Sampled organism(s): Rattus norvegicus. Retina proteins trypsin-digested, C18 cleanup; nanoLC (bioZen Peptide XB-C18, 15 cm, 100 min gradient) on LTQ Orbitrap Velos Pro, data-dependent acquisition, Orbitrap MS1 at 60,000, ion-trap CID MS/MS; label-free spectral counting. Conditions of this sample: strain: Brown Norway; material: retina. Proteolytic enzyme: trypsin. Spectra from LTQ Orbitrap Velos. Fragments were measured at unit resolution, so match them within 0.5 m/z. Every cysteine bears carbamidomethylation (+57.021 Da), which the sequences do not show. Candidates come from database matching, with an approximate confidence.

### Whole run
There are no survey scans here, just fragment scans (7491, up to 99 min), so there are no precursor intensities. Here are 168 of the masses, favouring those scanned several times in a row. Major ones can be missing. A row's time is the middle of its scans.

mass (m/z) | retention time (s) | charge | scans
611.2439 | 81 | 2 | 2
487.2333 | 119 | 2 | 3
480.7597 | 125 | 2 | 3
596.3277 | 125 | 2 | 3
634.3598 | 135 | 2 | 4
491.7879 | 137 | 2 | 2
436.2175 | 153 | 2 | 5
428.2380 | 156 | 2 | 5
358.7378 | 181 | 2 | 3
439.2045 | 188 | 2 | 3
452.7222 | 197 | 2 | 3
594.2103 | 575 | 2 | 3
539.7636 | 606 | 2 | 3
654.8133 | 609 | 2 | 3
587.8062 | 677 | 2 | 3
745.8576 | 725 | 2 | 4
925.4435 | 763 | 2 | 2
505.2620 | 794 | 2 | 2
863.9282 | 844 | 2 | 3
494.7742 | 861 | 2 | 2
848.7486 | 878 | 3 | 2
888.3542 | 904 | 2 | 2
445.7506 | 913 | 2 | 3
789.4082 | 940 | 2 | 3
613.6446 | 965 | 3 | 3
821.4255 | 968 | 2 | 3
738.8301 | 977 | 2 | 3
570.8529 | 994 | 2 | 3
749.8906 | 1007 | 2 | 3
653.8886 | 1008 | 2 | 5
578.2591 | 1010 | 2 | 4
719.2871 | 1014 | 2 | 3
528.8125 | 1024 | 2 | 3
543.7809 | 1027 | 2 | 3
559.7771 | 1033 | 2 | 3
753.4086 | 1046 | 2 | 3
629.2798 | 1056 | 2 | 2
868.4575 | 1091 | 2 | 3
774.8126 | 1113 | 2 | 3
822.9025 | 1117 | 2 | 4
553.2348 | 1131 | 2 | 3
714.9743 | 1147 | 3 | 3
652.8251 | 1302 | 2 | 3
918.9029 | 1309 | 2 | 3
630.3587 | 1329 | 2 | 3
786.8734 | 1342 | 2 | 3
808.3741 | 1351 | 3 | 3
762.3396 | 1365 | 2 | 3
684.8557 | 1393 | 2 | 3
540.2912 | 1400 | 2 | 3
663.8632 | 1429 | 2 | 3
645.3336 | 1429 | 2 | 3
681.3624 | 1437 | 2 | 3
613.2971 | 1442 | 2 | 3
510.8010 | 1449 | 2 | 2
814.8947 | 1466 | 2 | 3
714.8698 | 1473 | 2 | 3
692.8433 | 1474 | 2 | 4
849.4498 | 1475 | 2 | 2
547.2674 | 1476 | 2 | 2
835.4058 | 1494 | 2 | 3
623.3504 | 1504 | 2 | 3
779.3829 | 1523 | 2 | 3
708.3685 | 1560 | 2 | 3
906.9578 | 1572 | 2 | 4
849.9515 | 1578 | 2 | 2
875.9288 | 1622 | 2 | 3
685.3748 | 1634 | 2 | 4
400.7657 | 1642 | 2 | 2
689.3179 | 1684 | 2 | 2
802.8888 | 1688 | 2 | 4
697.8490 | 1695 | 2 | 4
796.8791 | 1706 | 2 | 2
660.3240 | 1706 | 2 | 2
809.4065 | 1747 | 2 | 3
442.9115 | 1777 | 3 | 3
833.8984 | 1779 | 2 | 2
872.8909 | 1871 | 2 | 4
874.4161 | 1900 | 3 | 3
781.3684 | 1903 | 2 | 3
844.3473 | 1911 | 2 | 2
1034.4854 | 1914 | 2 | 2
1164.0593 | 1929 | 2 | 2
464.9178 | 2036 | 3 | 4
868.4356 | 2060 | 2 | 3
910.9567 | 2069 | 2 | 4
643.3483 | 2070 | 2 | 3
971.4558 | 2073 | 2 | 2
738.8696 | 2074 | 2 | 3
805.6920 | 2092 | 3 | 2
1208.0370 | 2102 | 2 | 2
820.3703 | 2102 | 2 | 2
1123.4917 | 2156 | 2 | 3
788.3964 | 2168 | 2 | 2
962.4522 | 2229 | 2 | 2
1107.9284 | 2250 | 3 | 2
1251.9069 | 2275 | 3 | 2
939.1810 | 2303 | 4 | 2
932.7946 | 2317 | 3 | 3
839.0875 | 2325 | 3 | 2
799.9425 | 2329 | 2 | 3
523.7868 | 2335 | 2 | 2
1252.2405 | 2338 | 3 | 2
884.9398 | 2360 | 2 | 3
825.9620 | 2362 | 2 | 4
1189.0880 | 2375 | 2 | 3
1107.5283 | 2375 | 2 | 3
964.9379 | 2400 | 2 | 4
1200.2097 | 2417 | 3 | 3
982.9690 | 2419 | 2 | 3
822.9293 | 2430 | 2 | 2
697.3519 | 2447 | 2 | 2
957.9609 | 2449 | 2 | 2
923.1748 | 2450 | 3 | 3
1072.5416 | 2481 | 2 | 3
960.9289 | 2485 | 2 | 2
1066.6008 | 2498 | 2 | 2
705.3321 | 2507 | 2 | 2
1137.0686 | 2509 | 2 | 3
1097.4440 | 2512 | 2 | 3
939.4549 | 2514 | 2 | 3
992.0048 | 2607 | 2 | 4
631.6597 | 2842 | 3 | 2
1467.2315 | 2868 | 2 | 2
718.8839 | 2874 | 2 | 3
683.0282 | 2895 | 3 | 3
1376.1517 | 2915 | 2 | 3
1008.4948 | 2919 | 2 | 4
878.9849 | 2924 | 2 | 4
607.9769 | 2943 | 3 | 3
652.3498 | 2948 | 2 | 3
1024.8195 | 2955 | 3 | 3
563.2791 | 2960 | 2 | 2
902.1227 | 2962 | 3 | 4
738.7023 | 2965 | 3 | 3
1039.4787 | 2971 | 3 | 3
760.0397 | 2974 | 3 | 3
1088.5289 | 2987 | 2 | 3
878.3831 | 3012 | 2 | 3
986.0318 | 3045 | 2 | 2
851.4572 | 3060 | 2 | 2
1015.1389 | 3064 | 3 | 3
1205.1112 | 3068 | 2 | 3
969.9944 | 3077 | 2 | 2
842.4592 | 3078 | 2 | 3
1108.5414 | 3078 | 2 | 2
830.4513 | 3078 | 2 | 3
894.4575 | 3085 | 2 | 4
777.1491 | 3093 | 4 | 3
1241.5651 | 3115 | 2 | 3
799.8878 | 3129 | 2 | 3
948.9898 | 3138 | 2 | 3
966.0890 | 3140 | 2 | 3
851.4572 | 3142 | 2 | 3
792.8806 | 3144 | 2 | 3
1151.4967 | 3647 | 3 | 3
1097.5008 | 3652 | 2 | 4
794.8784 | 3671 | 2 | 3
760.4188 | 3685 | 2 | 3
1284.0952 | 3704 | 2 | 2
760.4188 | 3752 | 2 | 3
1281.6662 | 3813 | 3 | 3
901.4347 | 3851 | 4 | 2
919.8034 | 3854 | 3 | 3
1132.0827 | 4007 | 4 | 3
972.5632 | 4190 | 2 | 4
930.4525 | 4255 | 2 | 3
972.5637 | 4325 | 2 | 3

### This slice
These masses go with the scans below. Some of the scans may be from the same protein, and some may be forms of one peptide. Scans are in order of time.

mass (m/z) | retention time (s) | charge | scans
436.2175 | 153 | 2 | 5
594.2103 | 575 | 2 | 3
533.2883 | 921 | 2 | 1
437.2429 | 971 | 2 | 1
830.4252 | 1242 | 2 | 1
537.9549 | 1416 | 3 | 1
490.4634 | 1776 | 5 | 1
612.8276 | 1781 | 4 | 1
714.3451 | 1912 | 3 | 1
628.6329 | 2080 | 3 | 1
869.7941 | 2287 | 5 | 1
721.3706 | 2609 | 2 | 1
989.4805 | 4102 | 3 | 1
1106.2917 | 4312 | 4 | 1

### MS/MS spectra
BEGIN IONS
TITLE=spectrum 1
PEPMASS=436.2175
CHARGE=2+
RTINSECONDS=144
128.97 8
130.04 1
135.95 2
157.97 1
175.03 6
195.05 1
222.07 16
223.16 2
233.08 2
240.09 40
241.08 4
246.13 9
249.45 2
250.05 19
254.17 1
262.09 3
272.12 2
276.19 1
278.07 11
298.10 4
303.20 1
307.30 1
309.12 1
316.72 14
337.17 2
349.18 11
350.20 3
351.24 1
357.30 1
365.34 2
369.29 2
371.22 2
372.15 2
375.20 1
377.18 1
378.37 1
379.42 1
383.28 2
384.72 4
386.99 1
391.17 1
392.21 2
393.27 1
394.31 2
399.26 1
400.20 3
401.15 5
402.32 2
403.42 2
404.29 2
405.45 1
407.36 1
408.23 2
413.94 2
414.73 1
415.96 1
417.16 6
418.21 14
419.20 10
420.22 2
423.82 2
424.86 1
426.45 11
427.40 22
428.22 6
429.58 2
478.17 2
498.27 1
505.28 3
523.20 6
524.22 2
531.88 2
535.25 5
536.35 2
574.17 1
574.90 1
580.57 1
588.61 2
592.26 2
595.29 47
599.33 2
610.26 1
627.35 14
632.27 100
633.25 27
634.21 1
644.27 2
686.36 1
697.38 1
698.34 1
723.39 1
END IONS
Marked peaks: y1 +R (175.03), y2 +S (262.09), y3 +S (349.18), y4 +E (478.17), y5 +G (535.25), y6 +P (632.27), y6^2 (316.72), b2 +(-17.03)-QK (240.09), b3 +P (337.17), b4 +G (394.31), b5 +E (523.20), b2-H2O (222.07), b5-H2O (505.28), precursor-H2O^2 (427.40), y3 isotope (350.20), b5 isotope (524.22), y5 isotope (536.35), y6 isotope (633.25)
Assignment: (-17.03)-QKPGESSR (99%)
Source protein: Activated RNA polymerase II transcriptional coactivator p15 (Sub1, Q63396)

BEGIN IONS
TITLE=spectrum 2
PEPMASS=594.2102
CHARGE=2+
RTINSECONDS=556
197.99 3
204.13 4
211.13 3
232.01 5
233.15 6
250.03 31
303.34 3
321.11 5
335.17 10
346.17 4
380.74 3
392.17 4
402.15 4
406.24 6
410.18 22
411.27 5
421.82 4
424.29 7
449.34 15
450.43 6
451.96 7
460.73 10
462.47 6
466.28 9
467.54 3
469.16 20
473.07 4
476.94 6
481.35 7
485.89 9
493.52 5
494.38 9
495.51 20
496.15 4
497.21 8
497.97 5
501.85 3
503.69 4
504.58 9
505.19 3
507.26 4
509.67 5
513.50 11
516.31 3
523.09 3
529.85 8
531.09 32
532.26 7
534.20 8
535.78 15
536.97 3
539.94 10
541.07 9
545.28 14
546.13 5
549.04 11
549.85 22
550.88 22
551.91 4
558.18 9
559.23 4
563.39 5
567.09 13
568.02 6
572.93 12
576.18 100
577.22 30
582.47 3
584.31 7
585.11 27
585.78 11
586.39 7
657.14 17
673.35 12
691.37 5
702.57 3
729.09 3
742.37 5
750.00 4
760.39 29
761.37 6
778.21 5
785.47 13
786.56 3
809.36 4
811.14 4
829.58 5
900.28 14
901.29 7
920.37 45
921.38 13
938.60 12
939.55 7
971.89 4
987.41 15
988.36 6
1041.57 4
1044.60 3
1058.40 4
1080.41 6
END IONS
Marked peaks: y2 +CA (250.03), y3 +C (410.18), y4 +S (497.21), y5 +C (657.14), y6 +K (785.47), y7 +D (900.28), y8 +S (987.41), y8^2 (494.38), y9 +A (1058.40), y9^2 (529.85), b5 (531.09), b6 +C (691.37), b7 +S (778.21), b9^2 +CC (549.85), y3-H2O (392.17), b6-H2O (673.35), b7-H2O (760.39), b8-H2O (920.37), b9-H2O (1080.41), precursor-H2O^2 (585.11), y3 isotope (411.27), b5 isotope (532.26), y6 isotope (786.56), y7 isotope (901.29), b8-H2O isotope (921.38), y8 isotope (988.36)
Assignment: EASDKCSCCA (99%)
Source protein: Metallothionein-2 (Mt2, P04355)

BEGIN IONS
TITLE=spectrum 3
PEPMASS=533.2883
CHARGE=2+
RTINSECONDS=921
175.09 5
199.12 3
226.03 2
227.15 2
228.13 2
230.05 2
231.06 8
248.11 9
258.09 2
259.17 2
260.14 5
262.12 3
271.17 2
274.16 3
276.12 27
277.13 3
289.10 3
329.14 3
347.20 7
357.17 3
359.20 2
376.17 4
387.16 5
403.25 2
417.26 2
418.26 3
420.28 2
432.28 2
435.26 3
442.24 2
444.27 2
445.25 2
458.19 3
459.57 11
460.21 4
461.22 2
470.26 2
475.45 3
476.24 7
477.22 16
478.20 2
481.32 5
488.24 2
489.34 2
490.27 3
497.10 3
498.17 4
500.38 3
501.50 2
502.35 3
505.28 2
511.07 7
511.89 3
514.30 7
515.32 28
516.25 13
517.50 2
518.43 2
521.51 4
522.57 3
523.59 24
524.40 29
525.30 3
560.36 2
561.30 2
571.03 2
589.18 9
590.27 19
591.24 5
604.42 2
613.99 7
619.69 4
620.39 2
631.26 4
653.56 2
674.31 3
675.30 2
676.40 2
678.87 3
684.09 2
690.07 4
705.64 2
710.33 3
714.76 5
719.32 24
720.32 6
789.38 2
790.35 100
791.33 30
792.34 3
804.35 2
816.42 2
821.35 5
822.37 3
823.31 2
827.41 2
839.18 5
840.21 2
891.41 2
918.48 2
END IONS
Marked peaks: y1 +R (175.09), y2 +S (262.12), y3 +N (376.17), y4 +T (477.22), y5 +L (590.27), y6 +E (719.32), y7 +A (790.35), y8^2 +K (459.57), b2 +FK (276.12), b3 +A (347.20), b4 +E (476.24), b5 +L (589.18), b8 +TNS (891.41), b2-NH3 (259.17), b3-H2O (329.14), b4-H2O (458.19), a2 (248.11), precursor-H2O^2 (524.40), y4 isotope (478.20), y5 isotope (591.24), y6 isotope (720.32), y7 isotope (791.33)
Assignment: FKAELTNSR (99%)
Source protein: Interphotoreceptor matrix proteoglycan 1 (Impg1, Q9ET62)

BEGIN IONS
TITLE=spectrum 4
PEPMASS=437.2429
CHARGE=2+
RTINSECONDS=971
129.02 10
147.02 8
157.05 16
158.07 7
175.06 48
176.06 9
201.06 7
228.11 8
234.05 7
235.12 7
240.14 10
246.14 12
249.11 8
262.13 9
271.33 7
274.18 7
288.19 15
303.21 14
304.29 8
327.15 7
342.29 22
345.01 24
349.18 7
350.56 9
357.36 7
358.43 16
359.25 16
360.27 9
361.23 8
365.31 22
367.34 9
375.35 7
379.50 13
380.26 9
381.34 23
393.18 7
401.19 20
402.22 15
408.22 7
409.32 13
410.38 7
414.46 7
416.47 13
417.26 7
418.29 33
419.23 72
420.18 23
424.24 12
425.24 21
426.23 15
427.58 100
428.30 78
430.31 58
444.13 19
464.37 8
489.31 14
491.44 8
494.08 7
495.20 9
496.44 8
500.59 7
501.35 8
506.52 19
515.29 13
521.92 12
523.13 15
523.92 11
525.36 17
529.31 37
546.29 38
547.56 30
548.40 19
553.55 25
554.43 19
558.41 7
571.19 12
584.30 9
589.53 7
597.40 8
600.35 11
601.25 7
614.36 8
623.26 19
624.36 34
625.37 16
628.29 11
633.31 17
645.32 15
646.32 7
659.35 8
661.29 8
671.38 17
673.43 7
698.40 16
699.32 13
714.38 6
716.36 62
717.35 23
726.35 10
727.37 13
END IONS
Marked peaks: y2 +AR (246.14), y3 +I (359.25), y4 +A (430.31), y5 +V (529.31), y6 +A (600.35), y7 +A (671.38), b3 +SDA (274.18), b4 +A (345.01), b5 +V (444.13), b6 +A (515.29), b7 +I (628.29), y1-H2O (157.05), y2-H2O (228.11), b4-H2O (327.15), y1 or a2 (175.06), precursor-H2O^2 (428.30)
Assignment: SDAAVAIAR (99%)
Source protein: ATP-binding cassette, subfamily A (ABC1), member 8a (Abca8a, D3ZCF8)

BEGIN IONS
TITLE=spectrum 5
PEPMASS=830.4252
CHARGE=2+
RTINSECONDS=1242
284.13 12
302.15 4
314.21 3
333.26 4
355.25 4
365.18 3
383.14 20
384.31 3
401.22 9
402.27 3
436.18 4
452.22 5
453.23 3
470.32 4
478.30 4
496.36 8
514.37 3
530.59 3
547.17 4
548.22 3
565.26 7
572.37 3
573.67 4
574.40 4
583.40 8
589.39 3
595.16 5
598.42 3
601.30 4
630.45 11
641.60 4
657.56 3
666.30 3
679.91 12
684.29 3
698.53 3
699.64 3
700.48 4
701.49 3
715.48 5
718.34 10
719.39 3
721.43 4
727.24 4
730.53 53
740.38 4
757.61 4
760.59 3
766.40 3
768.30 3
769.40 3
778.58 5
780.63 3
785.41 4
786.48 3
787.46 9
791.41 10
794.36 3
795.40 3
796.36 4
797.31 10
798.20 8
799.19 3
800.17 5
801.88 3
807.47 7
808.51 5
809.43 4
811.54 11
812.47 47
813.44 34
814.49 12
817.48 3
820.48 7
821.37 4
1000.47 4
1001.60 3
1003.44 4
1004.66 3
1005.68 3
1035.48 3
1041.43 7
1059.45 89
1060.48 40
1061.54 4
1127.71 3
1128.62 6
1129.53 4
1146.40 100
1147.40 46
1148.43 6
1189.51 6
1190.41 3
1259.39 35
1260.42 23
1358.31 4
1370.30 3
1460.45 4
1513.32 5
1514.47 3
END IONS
Marked peaks: y3 +GEK (333.26), y5 +QK (589.39), y6 +E (718.34), y9 +PED (1059.45), y10 +S (1146.40), y11 +I (1259.39), y11^2 (630.45), y12^2 +V (679.91), y13^2 +T (730.53), b3 +TVT (302.15), b4 +V (401.22), b5 +I (514.37), b6 +S (601.30), y9-H2O (1041.43), b3-H2O (284.13), b4-H2O (383.14), b5-H2O (496.36), b6-H2O (583.40), b4-H2O isotope (384.31), b4 isotope (402.27), y6 isotope (719.39), y9 isotope (1060.48), y10 isotope (1147.40), y11 isotope (1260.42)
Assignment: TVTVISPEDEQKGEK (98%)
Source protein: SBF1/SBF2 domain-containing protein (6430548M08Rikl, A6IZL7)

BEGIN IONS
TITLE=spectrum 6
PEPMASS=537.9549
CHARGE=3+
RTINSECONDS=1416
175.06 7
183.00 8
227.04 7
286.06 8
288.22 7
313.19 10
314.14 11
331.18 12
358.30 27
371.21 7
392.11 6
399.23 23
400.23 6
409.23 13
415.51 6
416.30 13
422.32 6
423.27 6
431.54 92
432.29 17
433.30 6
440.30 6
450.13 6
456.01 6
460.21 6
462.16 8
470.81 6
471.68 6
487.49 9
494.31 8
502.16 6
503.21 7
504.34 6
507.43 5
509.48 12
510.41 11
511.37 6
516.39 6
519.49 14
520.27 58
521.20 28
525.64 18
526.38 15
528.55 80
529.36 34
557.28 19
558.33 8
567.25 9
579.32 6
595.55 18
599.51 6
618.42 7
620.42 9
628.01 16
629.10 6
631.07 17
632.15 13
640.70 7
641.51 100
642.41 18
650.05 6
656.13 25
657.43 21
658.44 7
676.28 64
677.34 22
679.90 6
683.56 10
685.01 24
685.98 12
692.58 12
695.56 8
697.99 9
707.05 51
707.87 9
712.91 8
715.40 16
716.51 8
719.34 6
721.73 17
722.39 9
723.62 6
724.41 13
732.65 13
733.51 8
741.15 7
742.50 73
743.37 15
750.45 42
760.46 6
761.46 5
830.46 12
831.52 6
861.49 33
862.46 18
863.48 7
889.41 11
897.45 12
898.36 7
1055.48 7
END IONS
Marked peaks: y1 +R (175.06), y2 +I (288.22), y3 +K (416.30), y6 +GEL (715.40), y6^2 (358.30), y7 +D (830.46), y9 +PQ (1055.48), y9^2 (528.55), y11^2 +PE (641.51), y12^2 +M (707.05), y13^2 +A (742.50), b3 +KAM (331.18), b5 +PE (557.28), b8 +PQD (897.45), b13^2 (719.34), y3-NH3 (399.23), b3-H2O (313.19), y3-NH3 isotope (400.23), b5 isotope (558.33), y6 isotope (716.51), y7 isotope (831.52), b8 isotope (898.36)
Assignment: KAMPEPQDGELKIR (99%)
Source protein: Vesicle amine transport 1-like (Vat1l, M0R3N4)

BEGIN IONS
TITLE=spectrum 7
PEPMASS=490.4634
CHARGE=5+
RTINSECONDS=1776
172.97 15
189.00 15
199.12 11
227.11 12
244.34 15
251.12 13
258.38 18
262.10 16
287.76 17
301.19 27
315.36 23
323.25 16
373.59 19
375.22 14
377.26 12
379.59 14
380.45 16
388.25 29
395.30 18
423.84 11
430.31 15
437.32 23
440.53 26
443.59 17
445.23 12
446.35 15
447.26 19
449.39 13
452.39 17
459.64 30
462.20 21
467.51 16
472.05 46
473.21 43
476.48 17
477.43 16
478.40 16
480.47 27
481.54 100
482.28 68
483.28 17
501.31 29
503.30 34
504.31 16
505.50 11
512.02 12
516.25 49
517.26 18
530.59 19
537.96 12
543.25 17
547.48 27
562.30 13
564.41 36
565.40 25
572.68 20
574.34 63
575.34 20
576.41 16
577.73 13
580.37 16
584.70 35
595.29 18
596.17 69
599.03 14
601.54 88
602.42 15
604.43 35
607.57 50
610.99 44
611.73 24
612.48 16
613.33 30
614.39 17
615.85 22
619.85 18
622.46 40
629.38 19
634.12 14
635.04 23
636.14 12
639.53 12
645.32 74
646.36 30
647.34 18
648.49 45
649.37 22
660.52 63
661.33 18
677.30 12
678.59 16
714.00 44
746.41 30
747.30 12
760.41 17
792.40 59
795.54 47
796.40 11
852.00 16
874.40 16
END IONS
Marked peaks: y3 +LKK (388.25), y4 +D (503.30), y5 +A (574.34), y6 +A (645.32), y7 +T (746.41), y12^2 (660.52), y15^3 +DKQ (564.41), y16^3 +E (607.57), b2 +IH (251.12), b4 +HG (445.23), b5 +A (516.25), b6 +I (629.38), b6^2 (315.36), b8^2 +ED (437.32), b13^2 (714.00), b14^2 +Y (795.54), b15^2 +L (852.00), b5 isotope (517.26), y5 isotope (575.34), y6 isotope (646.36), y7 isotope (747.30)
Assignment: IHHGAIEDKQPEAYLTAADLKK (99%)
Source protein: Interphotoreceptor matrix proteoglycan 1 (Impg1, Q9ET62)

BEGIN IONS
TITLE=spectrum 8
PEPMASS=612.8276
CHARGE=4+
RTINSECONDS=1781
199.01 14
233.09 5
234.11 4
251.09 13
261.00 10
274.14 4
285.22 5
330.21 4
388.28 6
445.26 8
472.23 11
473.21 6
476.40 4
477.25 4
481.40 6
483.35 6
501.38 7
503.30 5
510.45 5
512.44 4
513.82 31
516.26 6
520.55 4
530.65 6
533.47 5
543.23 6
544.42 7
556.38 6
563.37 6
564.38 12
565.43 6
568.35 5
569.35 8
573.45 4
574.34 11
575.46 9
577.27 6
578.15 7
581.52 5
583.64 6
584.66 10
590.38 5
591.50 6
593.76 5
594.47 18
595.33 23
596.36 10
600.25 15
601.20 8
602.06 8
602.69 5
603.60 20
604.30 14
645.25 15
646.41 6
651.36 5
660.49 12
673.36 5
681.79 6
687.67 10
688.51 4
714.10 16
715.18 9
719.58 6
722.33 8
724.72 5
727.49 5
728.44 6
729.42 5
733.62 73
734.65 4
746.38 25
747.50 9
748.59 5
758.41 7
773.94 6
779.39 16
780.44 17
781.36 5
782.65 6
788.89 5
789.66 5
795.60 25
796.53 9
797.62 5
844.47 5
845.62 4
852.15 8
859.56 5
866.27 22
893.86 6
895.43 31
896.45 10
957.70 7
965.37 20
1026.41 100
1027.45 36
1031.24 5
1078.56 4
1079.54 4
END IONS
The same neutral mass as scan 7, at another charge and at about the same time. The peaks in common include scan 7's b13^2, b14^2, y4, y5, y6, y7, y12^2 and y15^3.
Marked peaks: y4 (503.30), y5 +A (574.34), y6 +A (645.25), y7 +T (746.38), y8 +L (859.56), y12^2 (660.49), y15^3 +DKQ (564.38), y20^3 (733.62), b2 +IH (251.09), b4 +HG (445.26), b5 +A (516.26), b7 +IE (758.41), b13^2 (714.10), b14^2 +Y (795.60), y19^3 or b19^3 (687.67), y21^3 or y14-H2O^2 (779.39), y6 isotope (646.41), y7 isotope (747.50)
Assignment: IHHGAIEDKQPEAYLTAADLKK (99%)
Source protein: Interphotoreceptor matrix proteoglycan 1 (Impg1, Q9ET62)

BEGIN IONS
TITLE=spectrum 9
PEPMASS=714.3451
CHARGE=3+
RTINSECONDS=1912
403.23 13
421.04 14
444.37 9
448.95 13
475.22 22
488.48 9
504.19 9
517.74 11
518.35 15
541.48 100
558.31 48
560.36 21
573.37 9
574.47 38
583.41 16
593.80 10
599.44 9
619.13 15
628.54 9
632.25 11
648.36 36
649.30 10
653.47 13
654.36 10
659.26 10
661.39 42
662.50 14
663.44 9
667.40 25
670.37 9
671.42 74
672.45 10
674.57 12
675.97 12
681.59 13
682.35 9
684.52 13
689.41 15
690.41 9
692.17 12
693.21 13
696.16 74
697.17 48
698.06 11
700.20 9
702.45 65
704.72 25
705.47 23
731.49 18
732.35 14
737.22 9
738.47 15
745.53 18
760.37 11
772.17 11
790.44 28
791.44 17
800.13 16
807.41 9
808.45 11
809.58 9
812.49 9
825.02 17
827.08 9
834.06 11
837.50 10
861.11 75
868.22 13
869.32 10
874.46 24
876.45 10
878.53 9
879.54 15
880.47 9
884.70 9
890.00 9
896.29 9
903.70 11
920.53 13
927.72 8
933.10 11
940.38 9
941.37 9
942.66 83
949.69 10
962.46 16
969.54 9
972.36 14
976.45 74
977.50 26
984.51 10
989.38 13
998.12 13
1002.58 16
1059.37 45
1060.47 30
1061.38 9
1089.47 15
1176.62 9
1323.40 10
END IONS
Marked peaks: y5 (475.22), y7 +SV (661.39), y8 +E (790.44), y10 +GE (976.45), y12^2 +FI (619.13), y15^2 +YHS (812.49), y16^2 +P (861.11), y17^2 +Y (942.66), y18^3 +K (671.42), b4 (518.35), b9^2 (583.41), b14^2 (834.06), b3-H2O (403.23), y8 isotope (791.44), y10 isotope (977.50)
Assignment: EKYPYHSFIGEESVAAGEK (99%)
Source protein: a variant or close relative of Inositol monophosphatase 1 (Impa1, P97697)

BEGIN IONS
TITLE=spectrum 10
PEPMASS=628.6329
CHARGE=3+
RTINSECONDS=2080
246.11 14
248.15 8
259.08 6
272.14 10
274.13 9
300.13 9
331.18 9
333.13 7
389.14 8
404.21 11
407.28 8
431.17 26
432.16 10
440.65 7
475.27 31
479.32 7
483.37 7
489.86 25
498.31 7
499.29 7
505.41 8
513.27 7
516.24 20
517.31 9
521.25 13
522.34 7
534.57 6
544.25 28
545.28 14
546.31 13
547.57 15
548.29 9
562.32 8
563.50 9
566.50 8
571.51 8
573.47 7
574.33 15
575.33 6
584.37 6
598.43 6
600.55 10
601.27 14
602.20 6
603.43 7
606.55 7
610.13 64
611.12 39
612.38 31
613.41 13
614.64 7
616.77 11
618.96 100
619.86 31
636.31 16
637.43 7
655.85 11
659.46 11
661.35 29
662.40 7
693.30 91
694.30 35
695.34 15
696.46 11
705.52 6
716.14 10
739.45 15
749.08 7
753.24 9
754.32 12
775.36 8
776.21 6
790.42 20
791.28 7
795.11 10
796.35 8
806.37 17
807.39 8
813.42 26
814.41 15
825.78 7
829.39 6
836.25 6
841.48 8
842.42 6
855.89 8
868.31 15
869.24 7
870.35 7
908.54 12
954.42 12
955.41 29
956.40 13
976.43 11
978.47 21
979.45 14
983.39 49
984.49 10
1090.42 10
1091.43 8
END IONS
Relative to scan 9, this peptide measures about 257.14 Da lighter. The peaks in common include scan 9's y5, y7, y8, y10 and y12^2. Moved by the same mass, divided by the ion's charge: scan 9's b14^2 to 705.52 (b12^2 here).
Marked peaks: y3 +GEK (333.13), y4 +A (404.21), y5 +A (475.27), y6 +V (574.33), y7 +S (661.35), y8 +E (790.42), y10 +GE (976.43), y12^2 +FI (618.96), b7 (908.54), b8^2 +G (483.37), b10^2 +EE (612.38), b11^2 +S (655.85), b12^2 +V (705.52), y6 isotope (575.33), y8 isotope (791.28)
Assignment: YPYHSFIGEESVAAGEK (99%)
Source protein: a variant or close relative of Inositol monophosphatase 1 (Impa1, P97697)

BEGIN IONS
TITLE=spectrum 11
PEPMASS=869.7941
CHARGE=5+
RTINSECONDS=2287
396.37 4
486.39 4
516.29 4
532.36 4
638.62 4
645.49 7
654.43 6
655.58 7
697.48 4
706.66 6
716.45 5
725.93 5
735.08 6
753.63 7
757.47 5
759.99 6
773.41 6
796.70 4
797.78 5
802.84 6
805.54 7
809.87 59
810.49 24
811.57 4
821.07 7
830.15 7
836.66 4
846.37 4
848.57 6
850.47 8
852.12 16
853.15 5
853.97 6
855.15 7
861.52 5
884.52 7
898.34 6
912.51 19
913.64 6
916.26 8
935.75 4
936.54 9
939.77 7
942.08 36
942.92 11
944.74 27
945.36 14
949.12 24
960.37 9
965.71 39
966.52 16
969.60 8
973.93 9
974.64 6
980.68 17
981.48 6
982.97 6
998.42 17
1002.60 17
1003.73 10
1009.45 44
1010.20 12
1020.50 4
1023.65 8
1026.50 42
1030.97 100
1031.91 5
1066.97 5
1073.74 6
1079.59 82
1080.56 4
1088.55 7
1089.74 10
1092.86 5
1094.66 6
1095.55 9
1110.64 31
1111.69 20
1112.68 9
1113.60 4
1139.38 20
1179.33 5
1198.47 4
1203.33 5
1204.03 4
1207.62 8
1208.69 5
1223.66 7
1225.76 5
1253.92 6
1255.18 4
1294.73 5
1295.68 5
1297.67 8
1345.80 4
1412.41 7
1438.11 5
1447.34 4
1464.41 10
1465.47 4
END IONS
Marked peaks: y14^2 (852.12), y16^2 +GE (944.74), y17^2 +A (980.68), y19^2 +SE (1088.55), y25^3 (942.08), y26^3 +A (965.71), b8 (912.51), b10 +PT (1110.64), b11 +P (1207.62), b9 or y27^3 (1009.45), b19-H2O^2 or b19-NH3^2 (1026.50), y19-H2O^2 or y29^3 (1079.59), y20^2 or y31-H2O^3 (1139.38), b8 isotope (913.64), b10 isotope (1111.69), b11 isotope (1208.69)
Assignment: LILDVEKTPTPLMANDSTETSEAGEEEEDHEGDSENKER (90%)
Source protein: Vesicle amine transport 1-like (Vat1l, M0R3N4)

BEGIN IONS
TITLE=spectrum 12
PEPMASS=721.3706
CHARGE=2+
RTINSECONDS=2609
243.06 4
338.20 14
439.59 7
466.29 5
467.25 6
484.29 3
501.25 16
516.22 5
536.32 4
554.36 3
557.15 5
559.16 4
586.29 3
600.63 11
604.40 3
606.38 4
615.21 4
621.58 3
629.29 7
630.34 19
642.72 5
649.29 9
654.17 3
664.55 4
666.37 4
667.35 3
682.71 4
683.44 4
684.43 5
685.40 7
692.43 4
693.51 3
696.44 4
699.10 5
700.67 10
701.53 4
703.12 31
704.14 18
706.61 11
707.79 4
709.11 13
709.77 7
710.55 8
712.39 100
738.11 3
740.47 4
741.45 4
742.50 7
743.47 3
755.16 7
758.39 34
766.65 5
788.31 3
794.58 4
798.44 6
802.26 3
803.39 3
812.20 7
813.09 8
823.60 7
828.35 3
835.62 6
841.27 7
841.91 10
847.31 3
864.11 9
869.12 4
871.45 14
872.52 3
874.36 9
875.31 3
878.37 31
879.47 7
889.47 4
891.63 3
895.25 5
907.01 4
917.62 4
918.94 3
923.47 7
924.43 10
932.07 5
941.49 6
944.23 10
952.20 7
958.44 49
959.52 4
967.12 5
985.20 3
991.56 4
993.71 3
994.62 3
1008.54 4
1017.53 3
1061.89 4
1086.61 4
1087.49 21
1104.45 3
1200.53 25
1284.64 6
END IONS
Marked peaks: y3 +YYR (501.25), y4 +E (630.34), y5 +Q (758.39), y6 +L (871.45), y7 +S (958.44), y8 +E (1087.49), y9 +L (1200.53), b4 (484.29), b6 +SL (684.43), b4-H2O (466.29), b4-NH3 (467.25), b5-NH3 (554.36), b6-H2O (666.37), b8-H2O (923.47), b8-NH3 (924.43), b9-H2O (1086.61), y2 or b3-NH3 (338.20), precursor-H2O^2 (712.39), y6 isotope (872.52), y7 isotope (959.52)
Assignment: QILESLQEYYR (99%)
Source protein: Interphotoreceptor matrix proteoglycan 1 (Impg1, Q9ET62)

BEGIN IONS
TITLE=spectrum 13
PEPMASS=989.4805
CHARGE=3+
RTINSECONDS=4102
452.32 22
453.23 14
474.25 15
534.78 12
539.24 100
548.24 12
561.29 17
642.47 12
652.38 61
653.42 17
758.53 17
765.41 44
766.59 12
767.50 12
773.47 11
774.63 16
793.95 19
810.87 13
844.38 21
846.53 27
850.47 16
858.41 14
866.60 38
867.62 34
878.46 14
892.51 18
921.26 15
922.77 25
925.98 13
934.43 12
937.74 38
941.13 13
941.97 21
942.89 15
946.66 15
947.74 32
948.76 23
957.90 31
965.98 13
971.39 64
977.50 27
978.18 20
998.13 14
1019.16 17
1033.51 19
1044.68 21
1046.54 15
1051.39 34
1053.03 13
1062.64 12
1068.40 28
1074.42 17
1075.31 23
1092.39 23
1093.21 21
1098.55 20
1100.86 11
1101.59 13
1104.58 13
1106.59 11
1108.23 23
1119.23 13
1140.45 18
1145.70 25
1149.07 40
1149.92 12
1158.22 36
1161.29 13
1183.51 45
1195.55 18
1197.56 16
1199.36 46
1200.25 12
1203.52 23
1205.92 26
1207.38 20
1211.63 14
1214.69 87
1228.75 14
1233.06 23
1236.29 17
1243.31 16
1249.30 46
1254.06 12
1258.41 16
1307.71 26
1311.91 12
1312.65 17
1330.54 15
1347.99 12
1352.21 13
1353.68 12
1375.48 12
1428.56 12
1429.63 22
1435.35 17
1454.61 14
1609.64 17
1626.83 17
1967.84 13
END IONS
Marked peaks: y3 +YNR (452.32), y4 +S (539.24), y5 +L (652.38), y6 +L (765.41), y7 +T (866.60), y8 +A (937.74), y9 +M (1068.40), y9^2 (534.78), y10 +D (1183.51), y11 +E (1312.65), y14 +LSN (1626.83), y15^2 +E (878.46), b10 (1211.63), b15^2 (892.51), b18^2 +DMA (1051.39), b19^2 +T (1101.59), b20^2 +L (1158.22), b21^2 +L (1214.69), b22^2 +S (1258.41), b9-H2O (1046.54), b16-H2O^2 (941.13), b20-H2O^2 (1149.07), b22-H2O^2 (1249.30), y5 isotope (653.42), y6 isotope (766.59)
Assignment: IAENFKVFDFELSNEDMATLLSYNR (90%)
Source protein: Aldo-keto reductase family 1 member B1 (Akr1b1, P07943)

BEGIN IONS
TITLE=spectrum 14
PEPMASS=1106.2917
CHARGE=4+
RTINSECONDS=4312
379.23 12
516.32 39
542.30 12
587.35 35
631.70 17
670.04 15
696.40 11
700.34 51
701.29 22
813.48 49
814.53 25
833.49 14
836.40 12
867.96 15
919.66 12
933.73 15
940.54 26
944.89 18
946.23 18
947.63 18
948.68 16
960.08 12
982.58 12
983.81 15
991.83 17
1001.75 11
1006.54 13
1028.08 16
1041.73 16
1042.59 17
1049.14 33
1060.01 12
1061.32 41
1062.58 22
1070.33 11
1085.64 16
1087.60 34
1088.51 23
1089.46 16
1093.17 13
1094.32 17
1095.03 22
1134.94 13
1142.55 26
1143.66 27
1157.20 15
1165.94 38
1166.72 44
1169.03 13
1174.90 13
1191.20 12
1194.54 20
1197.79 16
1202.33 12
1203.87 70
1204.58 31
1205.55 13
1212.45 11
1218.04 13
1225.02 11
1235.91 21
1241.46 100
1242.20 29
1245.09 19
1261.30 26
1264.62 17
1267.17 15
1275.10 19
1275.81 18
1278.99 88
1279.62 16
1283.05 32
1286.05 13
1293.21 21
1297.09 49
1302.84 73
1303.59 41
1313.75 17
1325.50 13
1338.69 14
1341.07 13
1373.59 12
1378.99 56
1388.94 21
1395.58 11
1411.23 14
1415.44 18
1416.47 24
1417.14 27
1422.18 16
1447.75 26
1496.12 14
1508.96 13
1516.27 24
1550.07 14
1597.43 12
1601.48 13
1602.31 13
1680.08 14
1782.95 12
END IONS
Marked peaks: y4 (516.32), y5 +A (587.35), y6 +I (700.34), y7 +I (813.48), y9 +DI (1041.73), y10 +T (1142.55), y25^2 (1395.58), b16^2 (982.58), b20^2 (1204.58), b21^2 +I (1261.30), b30^3 (1165.94), b31^3 +I (1203.87), b33^3 +II (1278.99), b34^3 +A (1302.84), b36^3 +NN (1378.99), y11 or b32^3 (1241.46), y6 isotope (701.29), y7 isotope (814.53)
Assignment: NRSPNKEIYCHMTCATDTNNIQVVFDAVTDIIIANNLR via the M+1 peak (85%); else none of these (15%)
Source protein: Guanine nucleotide-binding protein G(o) subunit alpha (Gnao1, P59215)

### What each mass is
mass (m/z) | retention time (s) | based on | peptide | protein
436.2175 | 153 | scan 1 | (-17.03)-QKPGESSR | Sub1
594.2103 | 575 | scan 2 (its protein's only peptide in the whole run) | EASDKCSCCA | Mt2 (rests on one peptide)
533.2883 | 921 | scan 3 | FKAELTNSR | Impg1
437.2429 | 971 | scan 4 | SDAAVAIAR | Abca8a
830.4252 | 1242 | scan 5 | TVTVISPEDEQKGEK | SBF1/SBF2 domain-containing protein (A6IZL7)
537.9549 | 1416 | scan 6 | KAMPEPQDGELKIR | Vat1l
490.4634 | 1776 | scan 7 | IHHGAIEDKQPEAYLTAADLKK | Impg1
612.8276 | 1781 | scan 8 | IHHGAIEDKQPEAYLTAADLKK | Impg1
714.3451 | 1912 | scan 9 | EKYPYHSFIGEESVAAGEK | a variant or close relative of Impa1
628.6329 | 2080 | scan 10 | YPYHSFIGEESVAAGEK | a variant or close relative of Impa1
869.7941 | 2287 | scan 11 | LILDVEKTPTPLMANDSTETSEAGEEEEDHEGDSENKER | Vat1l
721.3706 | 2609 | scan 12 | QILESLQEYYR | Impg1
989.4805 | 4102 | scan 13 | IAENFKVFDFELSNEDMATLLSYNR | Akr1b1
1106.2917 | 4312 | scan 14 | NRSPNKEIYCHMTCATDTNNIQVVFDAVTDIIIANNLR via the M+1 peak | Gnao1

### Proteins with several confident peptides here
- Scans 3, 7, 8 and 12: 3 peptides of Interphotoreceptor matrix proteoglycan 1 (Impg1, Q9ET62). These scans cover residues 87-97, 253-261 and 341-362 of its 798 residues.
- Scans 6 and 11: 2 peptides of Vesicle amine transport 1-like (Vat1l, M0R3N4). These scans cover residues 59-72 and 374-412 of its 417 residues.
- Scans 9 and 10: 2 peptides of Inositol monophosphatase 1 (Impa1, P97697) or of its close relatives.